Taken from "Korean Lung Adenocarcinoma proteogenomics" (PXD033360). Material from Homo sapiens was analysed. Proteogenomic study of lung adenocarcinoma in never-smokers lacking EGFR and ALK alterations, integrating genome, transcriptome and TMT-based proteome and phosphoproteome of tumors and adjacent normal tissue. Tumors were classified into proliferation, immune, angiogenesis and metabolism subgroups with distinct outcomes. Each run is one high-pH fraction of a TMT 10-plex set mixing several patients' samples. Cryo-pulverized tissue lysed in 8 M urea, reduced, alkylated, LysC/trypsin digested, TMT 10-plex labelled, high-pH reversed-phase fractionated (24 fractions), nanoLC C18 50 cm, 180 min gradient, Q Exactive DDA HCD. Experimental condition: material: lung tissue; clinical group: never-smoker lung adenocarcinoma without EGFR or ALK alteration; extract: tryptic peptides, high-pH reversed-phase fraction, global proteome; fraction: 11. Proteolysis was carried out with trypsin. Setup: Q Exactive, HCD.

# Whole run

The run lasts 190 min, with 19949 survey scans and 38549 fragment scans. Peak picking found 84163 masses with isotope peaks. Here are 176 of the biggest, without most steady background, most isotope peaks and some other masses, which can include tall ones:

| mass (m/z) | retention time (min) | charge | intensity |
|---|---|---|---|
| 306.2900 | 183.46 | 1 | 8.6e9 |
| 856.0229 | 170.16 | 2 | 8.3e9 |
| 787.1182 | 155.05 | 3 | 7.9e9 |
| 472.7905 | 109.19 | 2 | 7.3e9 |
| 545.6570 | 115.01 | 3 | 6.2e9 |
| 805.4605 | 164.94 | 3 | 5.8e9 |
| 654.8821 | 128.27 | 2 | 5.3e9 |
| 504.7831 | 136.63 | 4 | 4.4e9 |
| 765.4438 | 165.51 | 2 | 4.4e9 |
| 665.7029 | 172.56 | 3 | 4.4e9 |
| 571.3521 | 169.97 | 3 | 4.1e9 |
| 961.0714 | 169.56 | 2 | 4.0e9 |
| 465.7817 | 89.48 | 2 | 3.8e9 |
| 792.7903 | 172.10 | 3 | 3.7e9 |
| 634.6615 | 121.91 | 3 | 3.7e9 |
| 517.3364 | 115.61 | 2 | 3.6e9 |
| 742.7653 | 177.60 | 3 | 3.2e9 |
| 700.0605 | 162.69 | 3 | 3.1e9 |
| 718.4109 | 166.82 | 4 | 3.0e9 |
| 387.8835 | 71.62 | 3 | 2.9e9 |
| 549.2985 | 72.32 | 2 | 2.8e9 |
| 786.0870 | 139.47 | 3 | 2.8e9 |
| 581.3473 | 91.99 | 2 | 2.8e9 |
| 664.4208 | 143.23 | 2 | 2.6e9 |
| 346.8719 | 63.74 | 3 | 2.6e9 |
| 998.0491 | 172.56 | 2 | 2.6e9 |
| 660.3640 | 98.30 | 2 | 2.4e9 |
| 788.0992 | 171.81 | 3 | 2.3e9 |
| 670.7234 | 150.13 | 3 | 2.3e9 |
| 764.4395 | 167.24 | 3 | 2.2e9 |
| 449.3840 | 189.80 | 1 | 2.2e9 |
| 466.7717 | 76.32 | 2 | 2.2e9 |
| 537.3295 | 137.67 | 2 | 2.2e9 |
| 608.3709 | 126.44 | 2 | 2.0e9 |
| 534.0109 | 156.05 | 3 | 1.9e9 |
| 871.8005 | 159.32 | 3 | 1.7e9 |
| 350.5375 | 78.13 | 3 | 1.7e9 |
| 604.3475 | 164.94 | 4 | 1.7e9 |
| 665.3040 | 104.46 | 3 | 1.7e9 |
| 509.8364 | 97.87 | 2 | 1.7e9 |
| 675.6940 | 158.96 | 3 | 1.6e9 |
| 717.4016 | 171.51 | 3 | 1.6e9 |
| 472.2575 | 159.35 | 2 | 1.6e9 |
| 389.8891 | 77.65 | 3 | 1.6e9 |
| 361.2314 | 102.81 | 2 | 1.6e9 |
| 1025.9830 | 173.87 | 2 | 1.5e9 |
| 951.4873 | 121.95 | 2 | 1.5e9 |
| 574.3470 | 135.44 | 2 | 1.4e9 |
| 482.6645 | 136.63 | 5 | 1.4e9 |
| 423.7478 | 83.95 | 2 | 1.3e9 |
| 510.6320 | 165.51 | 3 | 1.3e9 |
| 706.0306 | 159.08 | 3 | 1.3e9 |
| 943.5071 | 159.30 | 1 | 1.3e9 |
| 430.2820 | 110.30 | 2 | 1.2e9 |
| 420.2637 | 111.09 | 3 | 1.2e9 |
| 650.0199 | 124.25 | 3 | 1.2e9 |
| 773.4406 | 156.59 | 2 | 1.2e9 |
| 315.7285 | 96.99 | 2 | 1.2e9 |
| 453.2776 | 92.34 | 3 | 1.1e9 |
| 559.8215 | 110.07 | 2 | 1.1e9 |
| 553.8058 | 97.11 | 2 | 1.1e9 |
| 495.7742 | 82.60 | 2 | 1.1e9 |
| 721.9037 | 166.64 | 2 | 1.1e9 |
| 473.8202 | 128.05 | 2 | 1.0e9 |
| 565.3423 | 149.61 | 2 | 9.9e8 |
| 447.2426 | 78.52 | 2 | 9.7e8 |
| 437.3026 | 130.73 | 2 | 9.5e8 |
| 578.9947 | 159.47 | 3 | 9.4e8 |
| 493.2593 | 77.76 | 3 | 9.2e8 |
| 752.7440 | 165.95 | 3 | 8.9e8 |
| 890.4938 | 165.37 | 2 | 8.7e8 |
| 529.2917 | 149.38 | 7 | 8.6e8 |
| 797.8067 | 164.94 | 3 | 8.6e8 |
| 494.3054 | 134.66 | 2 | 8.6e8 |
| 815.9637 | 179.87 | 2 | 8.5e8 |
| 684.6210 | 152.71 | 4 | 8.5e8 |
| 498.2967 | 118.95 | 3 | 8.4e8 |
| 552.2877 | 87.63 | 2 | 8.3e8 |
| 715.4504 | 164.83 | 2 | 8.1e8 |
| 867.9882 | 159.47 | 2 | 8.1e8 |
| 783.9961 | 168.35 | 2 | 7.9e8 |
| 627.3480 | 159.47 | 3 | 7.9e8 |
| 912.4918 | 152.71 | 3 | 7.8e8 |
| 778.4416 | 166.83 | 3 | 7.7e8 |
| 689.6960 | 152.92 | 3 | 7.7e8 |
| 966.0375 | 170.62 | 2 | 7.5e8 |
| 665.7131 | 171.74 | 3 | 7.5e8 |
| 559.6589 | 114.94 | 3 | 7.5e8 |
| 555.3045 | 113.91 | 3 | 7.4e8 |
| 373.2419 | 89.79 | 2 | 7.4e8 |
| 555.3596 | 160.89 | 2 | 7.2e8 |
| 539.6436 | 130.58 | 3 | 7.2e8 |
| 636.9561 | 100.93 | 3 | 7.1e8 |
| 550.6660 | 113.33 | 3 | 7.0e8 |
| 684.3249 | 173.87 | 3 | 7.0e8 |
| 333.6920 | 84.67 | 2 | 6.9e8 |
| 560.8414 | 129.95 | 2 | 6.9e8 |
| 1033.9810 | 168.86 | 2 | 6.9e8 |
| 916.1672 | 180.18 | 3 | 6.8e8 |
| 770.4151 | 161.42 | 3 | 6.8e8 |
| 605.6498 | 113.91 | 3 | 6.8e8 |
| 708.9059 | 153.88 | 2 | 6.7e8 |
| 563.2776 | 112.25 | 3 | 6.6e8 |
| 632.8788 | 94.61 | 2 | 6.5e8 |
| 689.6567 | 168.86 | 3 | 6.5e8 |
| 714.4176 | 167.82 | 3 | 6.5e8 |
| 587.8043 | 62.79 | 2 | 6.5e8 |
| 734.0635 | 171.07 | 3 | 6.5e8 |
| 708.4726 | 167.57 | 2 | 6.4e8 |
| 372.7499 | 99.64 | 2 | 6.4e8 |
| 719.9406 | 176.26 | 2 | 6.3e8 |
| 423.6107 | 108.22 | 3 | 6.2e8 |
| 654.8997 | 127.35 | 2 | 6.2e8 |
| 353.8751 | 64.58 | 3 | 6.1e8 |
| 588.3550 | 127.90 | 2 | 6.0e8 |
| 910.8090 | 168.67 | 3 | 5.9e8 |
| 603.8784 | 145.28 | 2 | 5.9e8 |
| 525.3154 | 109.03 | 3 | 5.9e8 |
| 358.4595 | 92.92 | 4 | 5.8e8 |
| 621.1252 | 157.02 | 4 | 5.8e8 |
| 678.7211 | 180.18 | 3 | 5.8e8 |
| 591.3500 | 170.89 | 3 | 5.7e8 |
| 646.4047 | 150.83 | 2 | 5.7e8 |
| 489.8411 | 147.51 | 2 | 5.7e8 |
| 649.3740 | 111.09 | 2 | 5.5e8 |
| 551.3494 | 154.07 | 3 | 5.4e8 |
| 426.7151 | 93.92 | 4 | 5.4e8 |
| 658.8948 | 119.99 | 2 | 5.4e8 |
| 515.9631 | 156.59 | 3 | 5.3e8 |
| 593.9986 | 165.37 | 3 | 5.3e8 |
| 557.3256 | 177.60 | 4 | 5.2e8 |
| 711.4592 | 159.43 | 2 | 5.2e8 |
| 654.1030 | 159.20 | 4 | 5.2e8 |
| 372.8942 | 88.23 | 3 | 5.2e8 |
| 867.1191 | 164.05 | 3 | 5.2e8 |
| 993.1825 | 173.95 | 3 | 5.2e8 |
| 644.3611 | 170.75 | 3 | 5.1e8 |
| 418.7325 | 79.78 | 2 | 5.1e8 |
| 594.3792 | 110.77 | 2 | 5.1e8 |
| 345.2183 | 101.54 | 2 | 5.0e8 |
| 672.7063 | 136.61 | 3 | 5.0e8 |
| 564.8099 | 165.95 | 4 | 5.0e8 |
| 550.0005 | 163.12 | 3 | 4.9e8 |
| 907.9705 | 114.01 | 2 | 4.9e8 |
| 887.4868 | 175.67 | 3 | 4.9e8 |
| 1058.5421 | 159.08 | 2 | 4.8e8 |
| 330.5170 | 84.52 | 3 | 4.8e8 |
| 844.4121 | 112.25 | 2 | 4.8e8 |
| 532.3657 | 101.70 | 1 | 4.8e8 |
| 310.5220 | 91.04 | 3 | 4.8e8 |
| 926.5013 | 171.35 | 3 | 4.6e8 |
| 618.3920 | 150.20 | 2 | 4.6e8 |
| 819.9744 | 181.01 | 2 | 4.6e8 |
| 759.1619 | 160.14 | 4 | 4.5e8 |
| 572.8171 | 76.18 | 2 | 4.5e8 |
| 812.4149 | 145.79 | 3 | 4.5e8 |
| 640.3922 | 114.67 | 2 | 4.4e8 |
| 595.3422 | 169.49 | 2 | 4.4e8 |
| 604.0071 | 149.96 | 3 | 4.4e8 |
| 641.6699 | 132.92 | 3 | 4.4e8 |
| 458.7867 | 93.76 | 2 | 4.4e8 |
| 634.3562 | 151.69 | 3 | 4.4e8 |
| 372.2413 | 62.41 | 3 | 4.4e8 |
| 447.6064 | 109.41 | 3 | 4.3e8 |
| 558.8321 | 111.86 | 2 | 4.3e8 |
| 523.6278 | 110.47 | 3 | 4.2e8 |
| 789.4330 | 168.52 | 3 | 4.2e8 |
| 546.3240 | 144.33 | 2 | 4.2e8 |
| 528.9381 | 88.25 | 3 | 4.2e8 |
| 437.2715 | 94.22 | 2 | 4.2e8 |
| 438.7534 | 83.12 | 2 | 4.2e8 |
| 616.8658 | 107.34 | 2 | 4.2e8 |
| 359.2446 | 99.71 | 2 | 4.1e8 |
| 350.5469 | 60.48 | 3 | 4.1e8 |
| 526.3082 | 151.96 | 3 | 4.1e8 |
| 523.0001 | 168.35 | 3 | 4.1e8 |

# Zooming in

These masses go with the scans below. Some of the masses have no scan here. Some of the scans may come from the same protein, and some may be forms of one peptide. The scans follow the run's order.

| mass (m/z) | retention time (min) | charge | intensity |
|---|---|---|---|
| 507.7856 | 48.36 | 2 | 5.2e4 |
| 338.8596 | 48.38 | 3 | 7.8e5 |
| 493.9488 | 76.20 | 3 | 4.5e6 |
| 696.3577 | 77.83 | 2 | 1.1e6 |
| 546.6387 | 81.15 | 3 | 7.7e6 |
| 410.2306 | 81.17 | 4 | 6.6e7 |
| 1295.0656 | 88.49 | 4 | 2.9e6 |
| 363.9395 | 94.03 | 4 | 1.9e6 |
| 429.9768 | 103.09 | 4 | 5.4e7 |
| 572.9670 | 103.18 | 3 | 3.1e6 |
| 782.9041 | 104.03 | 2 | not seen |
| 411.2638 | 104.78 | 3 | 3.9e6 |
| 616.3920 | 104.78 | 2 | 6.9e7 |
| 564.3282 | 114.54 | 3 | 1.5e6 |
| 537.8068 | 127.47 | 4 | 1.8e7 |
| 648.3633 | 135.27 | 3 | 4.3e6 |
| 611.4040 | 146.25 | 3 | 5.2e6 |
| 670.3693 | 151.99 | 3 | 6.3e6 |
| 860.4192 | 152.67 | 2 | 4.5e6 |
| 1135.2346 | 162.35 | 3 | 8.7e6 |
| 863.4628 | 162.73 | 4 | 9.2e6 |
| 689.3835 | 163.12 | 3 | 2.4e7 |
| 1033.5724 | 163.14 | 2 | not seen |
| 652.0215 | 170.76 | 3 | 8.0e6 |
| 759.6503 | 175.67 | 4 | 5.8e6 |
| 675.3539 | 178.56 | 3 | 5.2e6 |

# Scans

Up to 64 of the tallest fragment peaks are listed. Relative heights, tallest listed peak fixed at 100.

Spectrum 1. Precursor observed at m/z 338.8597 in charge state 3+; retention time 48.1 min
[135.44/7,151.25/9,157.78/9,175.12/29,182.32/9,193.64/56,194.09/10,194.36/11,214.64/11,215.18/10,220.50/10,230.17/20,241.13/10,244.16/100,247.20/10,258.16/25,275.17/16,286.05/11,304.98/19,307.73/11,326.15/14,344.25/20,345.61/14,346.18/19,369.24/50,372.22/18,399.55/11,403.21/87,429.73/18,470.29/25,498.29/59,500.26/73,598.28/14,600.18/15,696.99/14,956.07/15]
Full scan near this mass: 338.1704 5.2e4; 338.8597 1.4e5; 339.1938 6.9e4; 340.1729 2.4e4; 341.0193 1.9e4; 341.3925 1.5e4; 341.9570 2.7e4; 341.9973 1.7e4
Likeliest peptide: [TMT6plex]-REPGGNR
Confidence: 95%
Protein: Fatty acid synthase (FASN, P49327)
Peaks accounted for: y1 (175.12), b1²⁺ (193.64), cleaved tag (230.17), b2²⁺ (258.16), int PGGN (326.15), y3 (346.18), y4 (403.21), b2-NH3 (498.29), y5 (500.26)

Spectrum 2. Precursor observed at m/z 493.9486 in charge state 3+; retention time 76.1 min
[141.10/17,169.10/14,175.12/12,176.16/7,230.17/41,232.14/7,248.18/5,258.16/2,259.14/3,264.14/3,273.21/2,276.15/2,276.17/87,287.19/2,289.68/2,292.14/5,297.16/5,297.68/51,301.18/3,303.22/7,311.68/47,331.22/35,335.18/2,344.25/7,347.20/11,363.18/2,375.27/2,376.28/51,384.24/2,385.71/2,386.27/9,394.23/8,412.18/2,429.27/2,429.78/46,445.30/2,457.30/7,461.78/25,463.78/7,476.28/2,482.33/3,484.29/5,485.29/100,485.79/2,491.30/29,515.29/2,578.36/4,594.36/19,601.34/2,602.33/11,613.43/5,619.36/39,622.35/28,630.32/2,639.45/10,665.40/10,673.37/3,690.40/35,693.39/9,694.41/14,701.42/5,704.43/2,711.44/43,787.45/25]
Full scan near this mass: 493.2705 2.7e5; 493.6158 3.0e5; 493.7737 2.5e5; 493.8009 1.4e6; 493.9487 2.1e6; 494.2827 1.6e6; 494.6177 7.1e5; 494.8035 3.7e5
Likeliest peptide: [TMT6plex]-TPGHAPAQDK[TMT6plex]
Confidence: 99%
Protein: Breast carcinoma-amplified sequence 1 (BCAS1, O75363)
Peaks accounted for: int AP-CO (141.10), int AP (169.10), cleaved tag (230.17), int PGH (292.14), int PAQ (297.16), y3-H2O²⁺ (301.18), a1 (303.22), b4²⁺ (311.68), b1 (331.22), b5²⁺ (347.20), int PGHA (363.18), y1 (376.28), y5-NH3²⁺ (385.71), y5²⁺ (394.23), int PAQD (412.18), a3 (457.30), b3 (485.29), y2 (491.30), a4 (594.36), y3-H2O (601.34), y3-NH3 (602.33), y3 (619.36), b4 (622.35), a5 (665.40), y4-NH3 (673.37), y4 (690.40), b5 (693.39), y5 (787.45)

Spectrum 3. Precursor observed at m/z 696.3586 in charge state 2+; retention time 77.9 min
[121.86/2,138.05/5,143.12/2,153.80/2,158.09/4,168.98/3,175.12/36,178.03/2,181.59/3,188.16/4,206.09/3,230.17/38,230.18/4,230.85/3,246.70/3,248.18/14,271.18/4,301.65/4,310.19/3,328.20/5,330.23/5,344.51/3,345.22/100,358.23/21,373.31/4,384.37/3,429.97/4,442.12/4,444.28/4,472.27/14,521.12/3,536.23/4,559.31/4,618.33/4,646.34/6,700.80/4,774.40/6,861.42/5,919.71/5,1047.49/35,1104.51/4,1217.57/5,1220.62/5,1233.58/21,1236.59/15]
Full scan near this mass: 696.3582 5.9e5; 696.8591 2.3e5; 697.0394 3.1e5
Likeliest peptide: [TMT6plex]-QNSSQSADGLR
Confidence: 99%
Protein: Splicing factor U2AF 35 kDa subunit (U2AF1, Q01081)
Peaks accounted for: y1-NH3 (158.09), y1 (175.12), cleaved tag (230.17), y2-NH3 (271.18), y3-NH3 (328.20), a1 (330.23), y3 (345.22), b1 (358.23), a2 (444.28), b2 (472.27), b3 (559.31), y6 (618.33), b4 (646.34), b5 (774.40), b6 (861.42), b8 (1047.49), b9 (1104.51)

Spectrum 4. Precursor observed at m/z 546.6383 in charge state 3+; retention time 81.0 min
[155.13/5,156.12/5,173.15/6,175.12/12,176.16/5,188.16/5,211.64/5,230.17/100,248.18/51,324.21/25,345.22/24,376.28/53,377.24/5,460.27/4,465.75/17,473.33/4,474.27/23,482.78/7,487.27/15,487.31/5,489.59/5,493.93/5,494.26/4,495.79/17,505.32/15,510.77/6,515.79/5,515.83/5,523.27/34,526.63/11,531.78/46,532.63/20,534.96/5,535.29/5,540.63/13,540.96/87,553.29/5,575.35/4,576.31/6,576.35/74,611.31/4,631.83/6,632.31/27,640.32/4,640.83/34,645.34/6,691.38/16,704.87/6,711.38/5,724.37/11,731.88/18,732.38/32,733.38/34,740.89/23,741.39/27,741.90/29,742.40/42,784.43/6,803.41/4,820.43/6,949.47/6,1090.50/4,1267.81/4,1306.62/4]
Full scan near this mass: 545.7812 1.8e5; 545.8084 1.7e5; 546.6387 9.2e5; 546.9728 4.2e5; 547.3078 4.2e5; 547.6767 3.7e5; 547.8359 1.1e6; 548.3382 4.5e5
Likeliest peptide: [TMT6plex]-FRREEDAEK[TMT6plex]
Confidence: 99%
Protein: Splicing factor U2AF 35 kDa subunit (U2AF1, Q01081)
Peaks accounted for: cleaved tag (230.17), b3²⁺ (345.22), y1 (376.28), b1 (377.24), b5-NH3²⁺ (465.75), b5²⁺ (474.27), y2-H2O (487.31), y2 (505.32), b6-NH3²⁺ (523.27), b6²⁺ (531.78), precursor-H2O³⁺ (540.63), precursor-NH3³⁺ (540.96), y7²⁺ (553.29), y3 (576.35), b8²⁺ (631.83), y4 (691.38), y5 (820.43), y6 (949.47)

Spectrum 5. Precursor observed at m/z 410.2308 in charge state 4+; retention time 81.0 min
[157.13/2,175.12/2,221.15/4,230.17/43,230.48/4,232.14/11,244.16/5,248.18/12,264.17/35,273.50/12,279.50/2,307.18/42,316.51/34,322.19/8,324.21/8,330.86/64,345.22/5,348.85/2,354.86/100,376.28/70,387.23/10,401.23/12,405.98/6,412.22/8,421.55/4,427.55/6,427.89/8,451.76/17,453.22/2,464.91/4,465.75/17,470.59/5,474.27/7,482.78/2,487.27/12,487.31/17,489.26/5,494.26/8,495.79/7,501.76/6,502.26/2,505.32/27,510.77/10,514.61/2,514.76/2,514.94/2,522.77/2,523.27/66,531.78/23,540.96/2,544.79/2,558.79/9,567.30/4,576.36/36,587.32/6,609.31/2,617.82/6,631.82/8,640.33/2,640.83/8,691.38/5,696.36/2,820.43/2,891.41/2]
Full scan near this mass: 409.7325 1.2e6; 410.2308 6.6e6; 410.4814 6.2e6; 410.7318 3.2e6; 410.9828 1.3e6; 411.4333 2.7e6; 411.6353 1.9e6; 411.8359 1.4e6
Same neutral mass as scan 4, in a different charge state and at about the same time. The peaks in common include that scan's b5²⁺, b6²⁺, b8²⁺, y1, y2, y3, y4 and y5.
Likeliest peptide: [TMT6plex]-FRREEDAEK[TMT6plex]
Confidence: 98%
Protein: Splicing factor U2AF 35 kDa subunit (U2AF1, Q01081)
Peaks accounted for: cleaved tag (230.17), b3³⁺ (230.48), y2-H2O²⁺ (244.16), b4³⁺ (273.50), b5³⁺ (316.51), b3²⁺ (345.22), b6³⁺ (354.86), y1 (376.28), b4-NH3²⁺ (401.23), b8³⁺ (421.55), b5-NH3²⁺ (465.75), b5²⁺ (474.27), y2-H2O (487.31), y2 (505.32), b6-H2O²⁺ (522.77), b6-NH3²⁺ (523.27), b6²⁺ (531.78), b7-NH3²⁺ (558.79), b7²⁺ (567.30), y3 (576.36), b8²⁺ (631.82), y4 (691.38), y5 (820.43)

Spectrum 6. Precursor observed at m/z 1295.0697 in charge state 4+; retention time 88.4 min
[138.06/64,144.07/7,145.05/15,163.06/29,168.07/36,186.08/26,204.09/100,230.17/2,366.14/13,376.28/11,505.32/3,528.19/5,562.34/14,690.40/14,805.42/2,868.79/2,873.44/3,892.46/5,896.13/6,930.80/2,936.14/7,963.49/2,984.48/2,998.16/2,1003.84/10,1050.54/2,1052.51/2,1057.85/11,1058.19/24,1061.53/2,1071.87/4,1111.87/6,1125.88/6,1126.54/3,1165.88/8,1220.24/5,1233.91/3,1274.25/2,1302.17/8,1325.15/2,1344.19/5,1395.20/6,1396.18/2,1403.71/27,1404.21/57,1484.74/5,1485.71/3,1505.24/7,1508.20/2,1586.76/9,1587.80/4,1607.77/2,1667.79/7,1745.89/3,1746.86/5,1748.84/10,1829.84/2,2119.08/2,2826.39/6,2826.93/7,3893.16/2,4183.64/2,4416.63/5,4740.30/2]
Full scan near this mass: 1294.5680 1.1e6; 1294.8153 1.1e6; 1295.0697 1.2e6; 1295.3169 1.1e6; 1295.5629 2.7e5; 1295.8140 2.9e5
Likeliest peptide: unknown

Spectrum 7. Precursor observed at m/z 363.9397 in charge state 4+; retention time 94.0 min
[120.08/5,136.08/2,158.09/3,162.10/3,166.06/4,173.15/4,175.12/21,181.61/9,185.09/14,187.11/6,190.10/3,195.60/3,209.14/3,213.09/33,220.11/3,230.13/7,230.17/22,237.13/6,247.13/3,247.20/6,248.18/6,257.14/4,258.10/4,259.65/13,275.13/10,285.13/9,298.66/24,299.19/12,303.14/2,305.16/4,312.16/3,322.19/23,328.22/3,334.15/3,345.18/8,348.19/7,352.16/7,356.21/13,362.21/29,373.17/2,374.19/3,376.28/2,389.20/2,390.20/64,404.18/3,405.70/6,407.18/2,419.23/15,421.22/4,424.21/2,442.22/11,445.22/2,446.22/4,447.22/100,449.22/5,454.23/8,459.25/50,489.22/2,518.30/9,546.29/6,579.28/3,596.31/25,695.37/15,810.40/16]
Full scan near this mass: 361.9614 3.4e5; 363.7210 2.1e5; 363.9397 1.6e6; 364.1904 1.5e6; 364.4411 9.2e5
Likeliest peptide: [TMT6plex]-C[Carbamidomethyl]GVPDVHHFR
Confidence: 99%
Protein: Macrophage metalloelastase (MMP12, P39900)
Peaks accounted for: imm(F) (120.08), y1-NH3 (158.09), y1 (175.12), int PD-CO (185.09), int VH-CO (209.14), int PD (213.09), y3²⁺ (230.13), cleaved tag (230.17), int VH (237.13), int HH-CO (247.13), int HF-CO (257.14), int HH (275.13), int HF (285.13), y4²⁺ (298.66), y2-NH3 (305.16), int VPD (312.16), y2 (322.19), y5²⁺ (348.19), int DVH (352.16), a1 (362.21), int VHH (374.19), b1 (390.20), y6²⁺ (405.70), a2 (419.23), y3-NH3 (442.22), y7-H2O²⁺ (445.22), b2 (447.22), int PDVH (449.22), y7²⁺ (454.23), y3 (459.25), int DVHH (489.22), a3 (518.30), b3 (546.29), y4-NH3 (579.28), y4 (596.31), y5 (695.37), y6 (810.40)

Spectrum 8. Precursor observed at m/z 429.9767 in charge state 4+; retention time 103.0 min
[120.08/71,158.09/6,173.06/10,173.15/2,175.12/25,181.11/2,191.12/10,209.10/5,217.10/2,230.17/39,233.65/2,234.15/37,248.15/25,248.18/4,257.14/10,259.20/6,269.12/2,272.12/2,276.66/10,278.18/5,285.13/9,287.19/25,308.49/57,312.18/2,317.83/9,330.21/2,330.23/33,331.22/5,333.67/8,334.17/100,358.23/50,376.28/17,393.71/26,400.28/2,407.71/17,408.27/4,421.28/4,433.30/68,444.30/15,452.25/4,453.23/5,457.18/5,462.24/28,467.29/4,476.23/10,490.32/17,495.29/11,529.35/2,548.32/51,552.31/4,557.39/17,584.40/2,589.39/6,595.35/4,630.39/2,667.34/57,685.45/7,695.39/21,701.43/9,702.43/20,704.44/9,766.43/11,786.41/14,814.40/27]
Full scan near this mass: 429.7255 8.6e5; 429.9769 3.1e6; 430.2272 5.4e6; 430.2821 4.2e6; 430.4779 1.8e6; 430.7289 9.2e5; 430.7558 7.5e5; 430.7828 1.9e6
Likeliest peptide: [TMT6plex]-GAHGDFHAFDGK[TMT6plex]
Confidence: 99%
Protein: Macrophage metalloelastase (MMP12, P39900)
Peaks accounted for: imm(F) (120.08), int GD (173.06), int AH-CO (181.11), int AH (209.10), cleaved tag (230.17), b3²⁺ (248.15), int FH-CO (257.14), a1 (259.20), b4²⁺ (276.66), int FH (285.13), b1 (287.19), b7³⁺ (317.83), a2 (330.23), b5²⁺ (334.17), b2 (358.23), y1 (376.28), b6²⁺ (407.71), y2 (433.30), y6²⁺ (452.25), int HGDF (457.18), a3 (467.29), b7²⁺ (476.23), b3 (495.29), y3 (548.32), b4 (552.31), b5 (667.34), y4 (695.39), y5 (766.43), a6 (786.41), b6 (814.40)

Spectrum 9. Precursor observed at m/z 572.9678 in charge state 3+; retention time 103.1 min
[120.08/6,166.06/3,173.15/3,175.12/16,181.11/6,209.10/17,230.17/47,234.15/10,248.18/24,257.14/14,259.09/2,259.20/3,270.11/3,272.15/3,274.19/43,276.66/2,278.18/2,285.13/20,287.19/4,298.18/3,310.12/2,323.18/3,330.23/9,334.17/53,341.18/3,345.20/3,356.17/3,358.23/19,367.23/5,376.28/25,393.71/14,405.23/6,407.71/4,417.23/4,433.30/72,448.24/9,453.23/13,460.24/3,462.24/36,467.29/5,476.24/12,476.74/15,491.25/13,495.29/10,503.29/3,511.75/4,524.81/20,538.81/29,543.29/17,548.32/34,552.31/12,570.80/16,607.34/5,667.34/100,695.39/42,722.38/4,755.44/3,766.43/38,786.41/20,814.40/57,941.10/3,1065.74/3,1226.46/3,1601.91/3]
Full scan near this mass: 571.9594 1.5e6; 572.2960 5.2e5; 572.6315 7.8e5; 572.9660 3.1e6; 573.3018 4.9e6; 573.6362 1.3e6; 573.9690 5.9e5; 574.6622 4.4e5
The same neutral mass as scan 8, in a different charge state and at about the same time. Recurring here: scan 8's b6, b6²⁺, b7²⁺, y1, y2, y3, y4 and y5.
Likeliest peptide: [TMT6plex]-GAHGDFHAFDGK[TMT6plex]
Confidence: 99%
Protein: Macrophage metalloelastase (MMP12, P39900)
Peaks accounted for: imm(F) (120.08), int AH-CO (181.11), int AH (209.10), cleaved tag (230.17), int FH-CO (257.14), a1 (259.20), b4²⁺ (276.66), int FH (285.13), b1 (287.19), int HGD (310.12), a2 (330.23), b5²⁺ (334.17), int FHA (356.17), b2 (358.23), y1 (376.28), b6²⁺ (407.71), y2 (433.30), a3 (467.29), b7²⁺ (476.24), b3 (495.29), b8²⁺ (511.75), y3 (548.32), b4 (552.31), b5 (667.34), y4 (695.39), y5 (766.43), a6 (786.41), b6 (814.40)

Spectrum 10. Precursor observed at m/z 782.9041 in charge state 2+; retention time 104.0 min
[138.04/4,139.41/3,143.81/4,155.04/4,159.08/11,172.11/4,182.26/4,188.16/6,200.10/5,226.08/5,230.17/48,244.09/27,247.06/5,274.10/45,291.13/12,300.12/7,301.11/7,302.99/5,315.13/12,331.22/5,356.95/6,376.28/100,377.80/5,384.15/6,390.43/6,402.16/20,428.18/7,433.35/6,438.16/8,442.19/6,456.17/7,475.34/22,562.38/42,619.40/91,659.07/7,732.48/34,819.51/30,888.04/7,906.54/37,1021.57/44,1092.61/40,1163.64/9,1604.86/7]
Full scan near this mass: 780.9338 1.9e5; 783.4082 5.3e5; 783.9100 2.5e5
Likeliest peptide: TGDQAADSSLGSVK[TMT6plex]
Confidence: 99%
Protein: Breast carcinoma-amplified sequence 1 (BCAS1, O75363)
Peaks accounted for: b2 (159.08), int QA-CO (172.11), int QA (200.10), cleaved tag (230.17), int DQ (244.09), b3 (274.10), int GDQ (301.11), int DQA (315.13), y1 (376.28), b4-H2O (384.15), b4 (402.16), b5-NH3 (456.17), y2 (475.34), y3 (562.38), y4 (619.40), y5 (732.48), y6 (819.51), y7 (906.54), y8 (1021.57), y9 (1092.61), y10 (1163.64)

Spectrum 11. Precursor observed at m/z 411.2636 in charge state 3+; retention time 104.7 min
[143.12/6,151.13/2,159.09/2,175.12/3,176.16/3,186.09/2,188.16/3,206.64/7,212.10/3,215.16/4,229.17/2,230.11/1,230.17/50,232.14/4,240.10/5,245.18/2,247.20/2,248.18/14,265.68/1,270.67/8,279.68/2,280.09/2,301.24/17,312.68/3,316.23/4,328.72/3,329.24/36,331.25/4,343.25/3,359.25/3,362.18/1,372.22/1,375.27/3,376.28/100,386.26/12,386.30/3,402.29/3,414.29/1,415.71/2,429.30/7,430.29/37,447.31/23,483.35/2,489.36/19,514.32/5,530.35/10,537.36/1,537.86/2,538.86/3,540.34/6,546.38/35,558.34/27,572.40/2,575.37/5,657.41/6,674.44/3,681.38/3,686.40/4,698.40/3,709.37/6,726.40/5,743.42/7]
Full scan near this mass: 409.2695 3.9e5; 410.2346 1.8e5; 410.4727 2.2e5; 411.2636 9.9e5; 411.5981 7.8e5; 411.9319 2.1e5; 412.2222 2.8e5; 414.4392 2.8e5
Likeliest peptide: [TMT6plex]-VTQQGLK[TMT6plex]
Confidence: 99%
Protein: Fatty acid synthase (FASN, P49327)
Peaks accounted for: int QG (186.09), int TQ-H2O (212.10), int TQ (230.11), cleaved tag (230.17), y2²⁺ (245.18), a1 (301.24), b1 (329.24), y1-NH3 (359.25), y1 (376.28), a2 (402.29), b2 (430.29), y2 (489.36), a3 (530.35), b3-H2O (540.34), y3 (546.38), b3 (558.34), y4-NH3 (657.41), y4 (674.44), b4 (686.40), b5-NH3 (726.40), b5 (743.42)

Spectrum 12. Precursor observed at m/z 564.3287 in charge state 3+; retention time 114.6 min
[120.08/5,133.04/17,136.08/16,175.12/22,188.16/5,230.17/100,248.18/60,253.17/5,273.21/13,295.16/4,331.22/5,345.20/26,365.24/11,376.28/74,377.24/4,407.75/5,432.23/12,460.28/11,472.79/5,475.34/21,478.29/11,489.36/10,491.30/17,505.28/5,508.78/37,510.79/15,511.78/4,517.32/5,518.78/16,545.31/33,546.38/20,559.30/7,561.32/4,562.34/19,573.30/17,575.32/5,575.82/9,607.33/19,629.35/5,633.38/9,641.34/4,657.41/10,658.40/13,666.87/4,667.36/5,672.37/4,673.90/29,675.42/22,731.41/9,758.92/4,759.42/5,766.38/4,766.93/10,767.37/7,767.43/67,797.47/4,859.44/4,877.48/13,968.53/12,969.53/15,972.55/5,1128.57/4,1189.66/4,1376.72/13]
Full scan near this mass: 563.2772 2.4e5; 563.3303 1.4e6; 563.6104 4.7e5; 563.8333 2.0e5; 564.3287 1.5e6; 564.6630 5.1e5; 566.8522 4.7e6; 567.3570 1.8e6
Likeliest peptide: [TMT6plex]-DSILRSDEAVK[TMT6plex]
Confidence: 99%
Protein: Fatty acid synthase (FASN, P49327)
Peaks accounted for: cleaved tag (230.17), b1 (345.20), y1 (376.28), b5²⁺ (407.75), b2 (432.23), y2 (475.34), b7²⁺ (508.78), a3 (517.32), b3 (545.31), y3 (546.38), b8²⁺ (573.30), y4-H2O (657.41), b4 (658.40), y10²⁺ (673.90), y4 (675.42), b5-NH3 (797.47), y6 (877.48), b8-NH3 (1128.57)

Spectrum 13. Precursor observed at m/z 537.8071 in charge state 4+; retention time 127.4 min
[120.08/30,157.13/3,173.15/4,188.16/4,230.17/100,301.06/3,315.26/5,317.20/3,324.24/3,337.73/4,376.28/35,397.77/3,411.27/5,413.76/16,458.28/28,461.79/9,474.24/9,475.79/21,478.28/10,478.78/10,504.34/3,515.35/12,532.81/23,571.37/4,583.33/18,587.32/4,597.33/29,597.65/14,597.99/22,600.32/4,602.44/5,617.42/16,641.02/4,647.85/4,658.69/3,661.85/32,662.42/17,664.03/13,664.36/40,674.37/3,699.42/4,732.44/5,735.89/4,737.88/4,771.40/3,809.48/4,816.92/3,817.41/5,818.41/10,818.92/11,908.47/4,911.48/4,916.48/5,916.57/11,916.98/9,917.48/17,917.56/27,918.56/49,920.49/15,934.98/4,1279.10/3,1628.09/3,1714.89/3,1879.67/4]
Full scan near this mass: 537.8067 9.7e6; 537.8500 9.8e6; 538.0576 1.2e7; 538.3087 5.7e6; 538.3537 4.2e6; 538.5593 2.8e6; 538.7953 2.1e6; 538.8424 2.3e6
Likeliest peptide: [TMT6plex]-SK[TMT6plex]FENEEFFRK[TMT6plex]
Confidence: 99%
Protein: Core-binding factor subunit beta (CBFB, Q13951)
Peaks accounted for: imm(F) (120.08), cleaved tag (230.17), b1 (317.20), b2²⁺ (337.73), y1 (376.28), b3²⁺ (411.27), y4²⁺ (413.76), b4²⁺ (475.79), y5²⁺ (478.28), y5²⁺ iso1 (478.78), y2-NH3 (515.35), b5²⁺ (532.81), b6²⁺ (597.33), b7²⁺ (661.85), y3-NH3 (662.42), y9²⁺ (737.88), y4-NH3 (809.48)

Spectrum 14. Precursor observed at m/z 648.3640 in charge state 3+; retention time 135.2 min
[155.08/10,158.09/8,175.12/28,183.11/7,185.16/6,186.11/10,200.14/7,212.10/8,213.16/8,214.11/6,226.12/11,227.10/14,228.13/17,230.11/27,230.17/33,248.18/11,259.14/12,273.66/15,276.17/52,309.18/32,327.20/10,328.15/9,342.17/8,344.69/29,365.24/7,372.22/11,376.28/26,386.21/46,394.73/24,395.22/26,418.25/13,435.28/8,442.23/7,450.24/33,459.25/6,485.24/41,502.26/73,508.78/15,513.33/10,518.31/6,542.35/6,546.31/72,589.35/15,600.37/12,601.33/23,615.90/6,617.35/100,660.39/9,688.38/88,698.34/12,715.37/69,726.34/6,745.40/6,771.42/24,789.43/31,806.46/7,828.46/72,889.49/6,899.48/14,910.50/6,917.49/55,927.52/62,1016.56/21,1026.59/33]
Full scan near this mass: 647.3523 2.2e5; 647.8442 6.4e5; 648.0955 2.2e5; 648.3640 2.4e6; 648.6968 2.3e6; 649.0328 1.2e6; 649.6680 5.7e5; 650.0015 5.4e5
Likeliest peptide: [TMT6plex]-STQAATQVVLNVPETR
Confidence: 99%
Protein: Mitochondrial-processing peptidase subunit beta (PMPCB, O75439)
Peaks accounted for: y1-NH3 (158.09), y1 (175.12), int VL-CO (185.16), int QV-CO (200.14), int TQ-H2O (212.10), int VL (213.16), int PE (227.10), int QV (228.13), int TQ (230.11), cleaved tag (230.17), y2-NH3 (259.14), y2 (276.17), int QVV (327.20), int PET (328.15), b2 (418.25), y4-NH3 (485.24), y4 (502.26), a3 (518.31), b3 (546.31), a4 (589.35), y5 (601.33), b4 (617.35), a5 (660.39), b5 (688.38), y6-NH3 (698.34), y6 (715.37), b6-H2O (771.42), b6 (789.43), y7 (828.46), a7 (889.49), b7-H2O (899.48), y8-NH3 (910.50), b7 (917.49), y8 (927.52), b8 (1016.56), y9 (1026.59)

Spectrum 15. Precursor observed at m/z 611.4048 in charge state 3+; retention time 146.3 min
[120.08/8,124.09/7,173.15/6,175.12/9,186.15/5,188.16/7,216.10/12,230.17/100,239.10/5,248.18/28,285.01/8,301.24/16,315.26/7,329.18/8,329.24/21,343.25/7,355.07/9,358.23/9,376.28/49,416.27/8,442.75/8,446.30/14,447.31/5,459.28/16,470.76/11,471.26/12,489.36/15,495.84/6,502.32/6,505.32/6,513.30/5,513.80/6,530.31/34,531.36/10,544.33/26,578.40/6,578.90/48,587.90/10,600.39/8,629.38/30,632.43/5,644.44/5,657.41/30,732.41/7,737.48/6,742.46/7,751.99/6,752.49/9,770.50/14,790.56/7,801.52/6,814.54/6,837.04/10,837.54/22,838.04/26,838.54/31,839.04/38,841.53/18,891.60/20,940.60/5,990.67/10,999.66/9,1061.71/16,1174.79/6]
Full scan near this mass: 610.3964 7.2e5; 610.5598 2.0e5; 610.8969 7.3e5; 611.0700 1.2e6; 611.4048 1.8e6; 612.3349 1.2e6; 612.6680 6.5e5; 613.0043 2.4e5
Likeliest peptide: [TMT6plex]-VSQLLAVTGK[TMT6plex]K[TMT6plex] as its M+1 isotope
Confidence: 99%
Protein: Core-binding factor subunit beta (CBFB, Q13951)
Peaks accounted for: cleaved tag (230.17), a1 (301.24), int SQL (329.18), b1 (329.24), y1 (376.28), b2 (416.27), y4²⁺ (446.30), y5²⁺ (495.84), y6²⁺ (531.36), b3 (544.33), y7-H2O²⁺ (578.90), y7²⁺ (587.90), y8²⁺ (644.44), b4 (657.41), y10²⁺ (751.99), b5-H2O (752.49), b5 (770.50), y3 (790.56), b6 (841.53), y4 (891.60), b7 (940.60), y5 (990.67), y6 (1061.71), y7 (1174.79)

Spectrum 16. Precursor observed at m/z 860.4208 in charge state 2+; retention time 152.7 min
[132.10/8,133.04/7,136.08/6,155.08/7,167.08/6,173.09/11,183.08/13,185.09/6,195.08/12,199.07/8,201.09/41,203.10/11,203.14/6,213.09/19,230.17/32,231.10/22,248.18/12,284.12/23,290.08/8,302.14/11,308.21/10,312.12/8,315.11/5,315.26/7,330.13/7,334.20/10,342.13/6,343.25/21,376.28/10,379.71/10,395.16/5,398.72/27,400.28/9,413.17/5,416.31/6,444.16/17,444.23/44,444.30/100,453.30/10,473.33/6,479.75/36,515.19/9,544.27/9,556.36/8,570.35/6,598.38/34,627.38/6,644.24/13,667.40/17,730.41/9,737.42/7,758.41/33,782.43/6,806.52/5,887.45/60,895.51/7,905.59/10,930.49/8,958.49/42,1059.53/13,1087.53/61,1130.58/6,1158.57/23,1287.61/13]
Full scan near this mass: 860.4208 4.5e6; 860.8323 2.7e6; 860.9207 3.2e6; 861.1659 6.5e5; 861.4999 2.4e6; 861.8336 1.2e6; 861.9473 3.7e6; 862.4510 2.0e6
Likeliest peptide: [TMT6plex]-LTPGC[Carbamidomethyl]EAEAETEAI
Confidence: 99%
Protein: Fatty acid synthase (FASN, P49327)
Peaks accounted for: y1 (132.10), imm(C(cam)) (133.04), int PG (155.08), int EA-CO (173.09), int EA-H2O (183.08), int EA (201.09), int ET-CO (203.10), y2 (203.14), int ET-H2O (213.09), cleaved tag (230.17), int ET (231.10), int AET-H2O (284.12), int C[Carbamidomethyl]E (290.08), int AET (302.14), int EAE-H2O (312.12), int PGC[Carbamidomethyl] (315.11), a1 (315.26), int EAE (330.13), b1 (343.25), a2 (416.31), int PGC[Carbamidomethyl]E (444.16), b2 (444.30), int PGC[Carbamidomethyl]EA (515.19), b4 (598.38), int PGC[Carbamidomethyl]EAE (644.24), a5 (730.41), b5 (758.41), b6 (887.45), a7 (930.49), b7 (958.49), a8 (1059.53), b8 (1087.53), a9 (1130.58), b9 (1158.57), b10 (1287.61)

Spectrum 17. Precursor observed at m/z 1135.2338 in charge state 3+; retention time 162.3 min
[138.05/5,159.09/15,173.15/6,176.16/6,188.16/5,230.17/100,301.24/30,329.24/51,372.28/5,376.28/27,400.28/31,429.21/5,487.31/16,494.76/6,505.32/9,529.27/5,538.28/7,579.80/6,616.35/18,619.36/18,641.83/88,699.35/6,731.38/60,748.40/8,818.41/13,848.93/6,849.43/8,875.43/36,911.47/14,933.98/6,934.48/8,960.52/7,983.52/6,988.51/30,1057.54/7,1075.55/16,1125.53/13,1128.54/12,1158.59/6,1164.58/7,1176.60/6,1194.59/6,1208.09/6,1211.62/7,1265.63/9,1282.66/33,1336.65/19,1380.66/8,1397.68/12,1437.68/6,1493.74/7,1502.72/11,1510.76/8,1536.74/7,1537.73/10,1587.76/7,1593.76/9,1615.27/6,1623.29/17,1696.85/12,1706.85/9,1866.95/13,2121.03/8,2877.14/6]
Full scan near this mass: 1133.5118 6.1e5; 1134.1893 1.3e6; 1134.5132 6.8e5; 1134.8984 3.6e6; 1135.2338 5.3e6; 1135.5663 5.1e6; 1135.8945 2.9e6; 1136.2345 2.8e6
Likeliest peptide: [TMT6plex]-VASEDSGLSTC[Carbamidomethyl]TVGLWIDAGSRYENEK[TMT6plex] as its M+1 isotope
Confidence: 99%
Protein: Mitochondrial-processing peptidase subunit beta (PMPCB, O75439)
Peaks accounted for: imm(W) (159.09), cleaved tag (230.17), a1 (301.24), b1 (329.24), a2 (372.28), y1 (376.28), b2 (400.28), b3 (487.31), y2 (505.32), b4 (616.35), y3 (619.36), y9²⁺ (641.83), y10²⁺ (699.35), b5 (731.38), y4 (748.40), b6 (818.41), y12²⁺ (848.93), y12²⁺ iso1 (849.43), b7 (875.43), y5 (911.47), y14²⁺ (933.98), y14²⁺ iso1 (934.48), a8 (960.52), y15²⁺ (983.52), b8 (988.51), b9-H2O (1057.54), b9 (1075.55), b10-H2O (1158.59), y18²⁺ (1164.58), b10 (1176.60), y8-NH3 (1194.59), y19²⁺ (1208.09), y8 (1211.62), y9-NH3 (1265.63), y9 (1282.66), y22²⁺ (1336.65), y10-NH3 (1380.66), y10 (1397.68), b12 (1437.68), y11-NH3 (1493.74), y11 (1510.76), b13 (1536.74), y26²⁺ (1537.73), b14 (1593.76), y12 (1696.85), b15 (1706.85), y14 (1866.95), b18 (2121.03)

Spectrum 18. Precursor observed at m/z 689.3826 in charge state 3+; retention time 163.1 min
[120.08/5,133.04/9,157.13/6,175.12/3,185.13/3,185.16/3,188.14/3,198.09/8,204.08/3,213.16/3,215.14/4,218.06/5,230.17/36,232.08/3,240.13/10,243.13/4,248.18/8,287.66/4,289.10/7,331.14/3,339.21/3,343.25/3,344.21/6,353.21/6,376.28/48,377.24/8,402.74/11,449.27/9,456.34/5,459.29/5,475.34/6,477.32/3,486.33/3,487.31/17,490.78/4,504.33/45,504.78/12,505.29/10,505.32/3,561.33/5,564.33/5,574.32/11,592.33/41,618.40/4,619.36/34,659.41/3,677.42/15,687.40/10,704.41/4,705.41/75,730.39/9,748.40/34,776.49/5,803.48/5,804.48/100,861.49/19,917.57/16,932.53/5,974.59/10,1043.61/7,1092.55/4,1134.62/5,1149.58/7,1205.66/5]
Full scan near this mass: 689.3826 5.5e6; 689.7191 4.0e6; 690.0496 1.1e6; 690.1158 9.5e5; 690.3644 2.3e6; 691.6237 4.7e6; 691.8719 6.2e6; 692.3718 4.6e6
Likeliest peptide: [TMT6plex]-FQSIVIGC[Carbamidomethyl]ALEDQK[TMT6plex]
Confidence: 99%
Protein: BAG family molecular chaperone regulator 2 (BAG2, O95816)
Peaks accounted for: imm(F) (120.08), imm(C(cam)) (133.04), int AL-CO (157.13), int AL (185.13), int IV-CO (185.16), int C[Carbamidomethyl]A-CO (204.08), int IV (213.16), int LE-CO (215.14), int GC[Carbamidomethyl] (218.06), cleaved tag (230.17), int C[Carbamidomethyl]A (232.08), int LE (243.13), int GC[Carbamidomethyl]A (289.10), int IGC[Carbamidomethyl] (331.14), y1 (376.28), b1 (377.24), y2-NH3 (487.31), y2 (504.33), b2 (505.29), a3 (564.33), b3-H2O (574.32), b3 (592.33), y3 (619.36), a4 (677.42), b4-H2O (687.40), b4 (705.41), y4-H2O (730.39), y4 (748.40), a5 (776.49), b5 (804.48), y5 (861.49), b6 (917.57), y6 (932.53), b7 (974.59), y7 (1092.55), b8 (1134.62), y8 (1149.58), b9 (1205.66)

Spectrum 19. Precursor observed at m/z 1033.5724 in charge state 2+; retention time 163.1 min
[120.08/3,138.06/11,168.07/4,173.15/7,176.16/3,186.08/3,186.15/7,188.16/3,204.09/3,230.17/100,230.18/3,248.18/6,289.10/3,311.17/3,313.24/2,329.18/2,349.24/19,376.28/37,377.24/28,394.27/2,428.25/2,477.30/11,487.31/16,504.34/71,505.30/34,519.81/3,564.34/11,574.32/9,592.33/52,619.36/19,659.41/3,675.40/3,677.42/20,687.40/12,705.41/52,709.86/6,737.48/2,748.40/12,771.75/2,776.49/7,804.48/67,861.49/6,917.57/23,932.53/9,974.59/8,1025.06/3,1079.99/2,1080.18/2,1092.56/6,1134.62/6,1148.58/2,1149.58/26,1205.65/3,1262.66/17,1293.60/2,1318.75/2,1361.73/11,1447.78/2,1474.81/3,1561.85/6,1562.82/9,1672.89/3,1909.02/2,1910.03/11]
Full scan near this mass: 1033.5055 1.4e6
Same neutral mass as scan 18, in a different charge state and at about the same time. Shared peaks include that scan's y1, y2, y3, y4, y5, y6, y7 and y8.
Likeliest peptide: [TMT6plex]-FQSIVIGC[Carbamidomethyl]ALEDQK[TMT6plex]
Confidence: 99%
Protein: BAG family molecular chaperone regulator 2 (BAG2, O95816)
Peaks accounted for: imm(F) (120.08), cleaved tag (230.17), int GC[Carbamidomethyl]A (289.10), int QSI-H2O (311.17), int QSI (329.18), a1 (349.24), y1 (376.28), b1 (377.24), int QSIV (428.25), a2 (477.30), y2-NH3 (487.31), y2 (504.34), b2 (505.30), a3 (564.34), b3-H2O (574.32), b3 (592.33), y3 (619.36), a4 (677.42), b4-H2O (687.40), b4 (705.41), y4 (748.40), a5 (776.49), b5 (804.48), y5 (861.49), b6 (917.57), y6 (932.53), b7 (974.59), precursor-NH3²⁺ (1025.06), y7 (1092.56), b8 (1134.62), y8 (1149.58), b9 (1205.65), y9 (1262.66), b10 (1318.75), y10 (1361.73), b11 (1447.78), y11 (1474.81), y12 (1561.85), b12 (1562.82)

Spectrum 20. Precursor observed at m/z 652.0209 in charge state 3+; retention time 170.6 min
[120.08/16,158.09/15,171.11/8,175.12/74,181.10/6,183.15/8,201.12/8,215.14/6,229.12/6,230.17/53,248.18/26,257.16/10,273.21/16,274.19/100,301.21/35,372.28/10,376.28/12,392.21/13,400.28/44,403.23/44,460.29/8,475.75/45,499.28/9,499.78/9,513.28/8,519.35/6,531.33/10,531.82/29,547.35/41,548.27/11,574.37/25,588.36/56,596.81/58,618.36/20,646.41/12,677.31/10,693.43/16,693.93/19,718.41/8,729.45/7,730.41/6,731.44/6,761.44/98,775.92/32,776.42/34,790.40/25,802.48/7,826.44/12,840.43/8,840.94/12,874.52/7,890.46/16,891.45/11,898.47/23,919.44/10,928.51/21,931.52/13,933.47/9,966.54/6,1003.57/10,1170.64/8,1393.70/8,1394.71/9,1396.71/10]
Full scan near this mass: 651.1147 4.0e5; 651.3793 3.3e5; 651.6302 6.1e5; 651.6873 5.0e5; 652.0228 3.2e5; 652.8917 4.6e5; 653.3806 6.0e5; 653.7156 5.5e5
Likeliest peptide: none found

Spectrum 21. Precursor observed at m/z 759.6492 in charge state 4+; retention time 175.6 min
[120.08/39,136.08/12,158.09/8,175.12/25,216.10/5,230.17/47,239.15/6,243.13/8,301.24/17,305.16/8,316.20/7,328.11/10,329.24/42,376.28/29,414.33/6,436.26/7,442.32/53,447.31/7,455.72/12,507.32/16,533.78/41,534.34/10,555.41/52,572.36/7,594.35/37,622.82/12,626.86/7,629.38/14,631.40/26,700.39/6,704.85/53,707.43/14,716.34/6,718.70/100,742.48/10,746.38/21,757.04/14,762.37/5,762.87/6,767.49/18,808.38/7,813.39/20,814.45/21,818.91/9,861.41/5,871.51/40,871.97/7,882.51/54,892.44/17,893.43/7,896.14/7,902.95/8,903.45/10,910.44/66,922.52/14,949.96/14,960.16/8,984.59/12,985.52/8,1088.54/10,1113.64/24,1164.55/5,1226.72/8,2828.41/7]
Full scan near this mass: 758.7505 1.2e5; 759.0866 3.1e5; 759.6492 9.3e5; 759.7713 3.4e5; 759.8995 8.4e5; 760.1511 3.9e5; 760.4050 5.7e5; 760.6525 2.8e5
Likeliest peptide: [TMT6plex]-VILPDDVRDFIDNLDRPPGSSYFR
Confidence: 99%
Protein: Rab-like protein 6 (RABL6, Q3YEC7)
Peaks accounted for: imm(F) (120.08), imm(Y) (136.08), y1-NH3 (158.09), y1 (175.12), cleaved tag (230.17), a1 (301.24), y2-NH3 (305.16), int PDD (328.11), b1 (329.24), a2 (414.33), b2 (442.32), y8²⁺ (455.72), y9²⁺ (533.78), b3 (555.41), b9²⁺ (626.86), b10²⁺ (700.39), y12²⁺ (704.85), y6 (716.34), y18³⁺ (718.70), y19³⁺ (757.04), y13²⁺ (762.37), y13²⁺ iso1 (762.87), b5 (767.49), y7 (813.39), b12²⁺ (814.45), y14²⁺ (818.91), b6 (882.51), y15²⁺ (892.44), y8 (910.44), y16²⁺ (949.96), b15²⁺ (985.52), y10-NH3 (1164.55)

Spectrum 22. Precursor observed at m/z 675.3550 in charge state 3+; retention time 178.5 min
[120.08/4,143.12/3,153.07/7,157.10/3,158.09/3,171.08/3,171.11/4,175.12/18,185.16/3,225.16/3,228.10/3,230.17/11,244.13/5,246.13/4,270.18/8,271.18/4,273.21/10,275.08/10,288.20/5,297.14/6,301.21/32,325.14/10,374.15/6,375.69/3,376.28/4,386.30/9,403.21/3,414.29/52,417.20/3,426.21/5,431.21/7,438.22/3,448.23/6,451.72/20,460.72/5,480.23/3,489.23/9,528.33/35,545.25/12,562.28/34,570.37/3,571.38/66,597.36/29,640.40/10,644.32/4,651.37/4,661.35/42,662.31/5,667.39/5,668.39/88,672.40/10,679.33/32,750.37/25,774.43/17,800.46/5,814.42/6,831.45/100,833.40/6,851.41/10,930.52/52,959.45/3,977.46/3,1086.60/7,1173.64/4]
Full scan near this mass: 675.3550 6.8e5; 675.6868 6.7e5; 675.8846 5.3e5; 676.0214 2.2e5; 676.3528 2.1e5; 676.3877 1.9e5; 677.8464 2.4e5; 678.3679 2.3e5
Likeliest peptide: [TMT6plex]-AINC[Trioxidation]ATSGVVGLVNC[Carbamidomethyl]LR
Confidence: 90%
Protein: Fatty acid synthase (FASN, P49327)
Peaks accounted for: int GL-CO (143.12), int GV (157.10), y1-NH3 (158.09), int GL (171.11), y1 (175.12), cleaved tag (230.17), int SGV (244.13), int VGL (270.18), y2-NH3 (271.18), a1 (273.21), int NC[Carbamidomethyl] (275.08), y2 (288.20), b1 (301.21), int VNC[Carbamidomethyl] (374.15), a2 (386.30), b2 (414.29), y3-NH3 (431.21), y3 (448.23), b3 (528.33), y4-NH3 (545.25), y4 (562.28), y5-NH3 (644.32), y5 (661.35), b4-NH3 (662.31), b4 (679.33), b5 (750.37), y6 (774.43), y7-NH3 (814.42), y7 (831.45), b6-H2O (833.40), b6 (851.41), y8 (930.52), b8-H2O (977.46), y10 (1086.60), y11 (1173.64)

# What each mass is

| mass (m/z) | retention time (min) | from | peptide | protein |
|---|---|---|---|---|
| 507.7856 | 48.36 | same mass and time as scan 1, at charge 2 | [TMT6plex]-REPGGNR | FASN |
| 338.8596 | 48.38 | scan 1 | [TMT6plex]-REPGGNR | FASN |
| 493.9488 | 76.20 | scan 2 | [TMT6plex]-TPGHAPAQDK[TMT6plex] | BCAS1 |
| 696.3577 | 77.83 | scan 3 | [TMT6plex]-QNSSQSADGLR | U2AF1 |
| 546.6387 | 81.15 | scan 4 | [TMT6plex]-FRREEDAEK[TMT6plex] | U2AF1 |
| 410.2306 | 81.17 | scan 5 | [TMT6plex]-FRREEDAEK[TMT6plex] | U2AF1 |
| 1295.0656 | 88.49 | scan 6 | unlabelled | - |
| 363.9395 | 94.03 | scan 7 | [TMT6plex]-C[Carbamidomethyl]GVPDVHHFR | MMP12 |
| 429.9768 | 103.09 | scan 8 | [TMT6plex]-GAHGDFHAFDGK[TMT6plex] | MMP12 |
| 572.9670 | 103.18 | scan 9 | [TMT6plex]-GAHGDFHAFDGK[TMT6plex] | MMP12 |
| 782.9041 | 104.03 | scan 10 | TGDQAADSSLGSVK[TMT6plex] | BCAS1 |
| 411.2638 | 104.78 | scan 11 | [TMT6plex]-VTQQGLK[TMT6plex] | FASN |
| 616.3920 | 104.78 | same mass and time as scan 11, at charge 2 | [TMT6plex]-VTQQGLK[TMT6plex] | FASN |
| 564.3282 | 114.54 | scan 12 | [TMT6plex]-DSILRSDEAVK[TMT6plex] | FASN |
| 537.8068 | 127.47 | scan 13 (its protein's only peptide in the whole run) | [TMT6plex]-SK[TMT6plex]FENEEFFRK[TMT6plex] | CBFB (rests on one peptide) |
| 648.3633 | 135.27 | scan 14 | [TMT6plex]-STQAATQVVLNVPETR | PMPCB |
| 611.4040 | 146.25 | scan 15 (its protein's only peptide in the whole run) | [TMT6plex]-VSQLLAVTGK[TMT6plex]K[TMT6plex] as its M+1 isotope | CBFB (rests on one peptide) |
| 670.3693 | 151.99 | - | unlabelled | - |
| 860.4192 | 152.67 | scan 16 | [TMT6plex]-LTPGC[Carbamidomethyl]EAEAETEAI | FASN |
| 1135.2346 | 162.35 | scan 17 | [TMT6plex]-VASEDSGLSTC[Carbamidomethyl]TVGLWIDAGSRYENEK[TMT6plex] as its M+1 isotope | PMPCB |
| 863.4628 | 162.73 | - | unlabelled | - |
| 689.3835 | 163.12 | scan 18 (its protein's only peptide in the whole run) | [TMT6plex]-FQSIVIGC[Carbamidomethyl]ALEDQK[TMT6plex] | BAG2 (rests on one peptide) |
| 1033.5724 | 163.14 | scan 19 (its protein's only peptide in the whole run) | [TMT6plex]-FQSIVIGC[Carbamidomethyl]ALEDQK[TMT6plex] | BAG2 (rests on one peptide) |
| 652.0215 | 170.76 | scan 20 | unlabelled | - |
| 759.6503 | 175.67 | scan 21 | [TMT6plex]-VILPDDVRDFIDNLDRPPGSSYFR | RABL6 |
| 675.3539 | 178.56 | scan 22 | [TMT6plex]-AINC[Trioxidation]ATSGVVGLVNC[Carbamidomethyl]LR | FASN |

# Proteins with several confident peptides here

- Scans 1, 11, 12, 16 and 22: 5 peptides of Fatty acid synthase (FASN, P49327). These scans cover residues 518-528, 1152-1158, 1445-1468 and 2355-2368 of its 2511 residues.
- Scans 2 and 10: 2 peptides of Breast carcinoma-amplified sequence 1 (BCAS1, O75363). These scans cover residues 107-120 and 153-162 of its 584 residues.
- Scans 3, 4 and 5: 2 peptides of Splicing factor U2AF 35 kDa subunit (U2AF1, Q01081). These scans cover residues 56-66 and 117-125 of its 240 residues.
- Scans 7, 8 and 9: 2 peptides of Macrophage metalloelastase (MMP12, P39900). These scans cover residues 92-101 and 166-177 of its 470 residues.
- Scans 13 and 15: 2 peptides of Core-binding factor subunit beta (CBFB, Q13951). These scans cover residues 10-20 and 168-178 of its 182 residues.
- Scans 14 and 17: 2 peptides of Mitochondrial-processing peptidase subunit beta (PMPCB, O75439). These scans cover residues 44-59 and 69-95 of its 489 residues.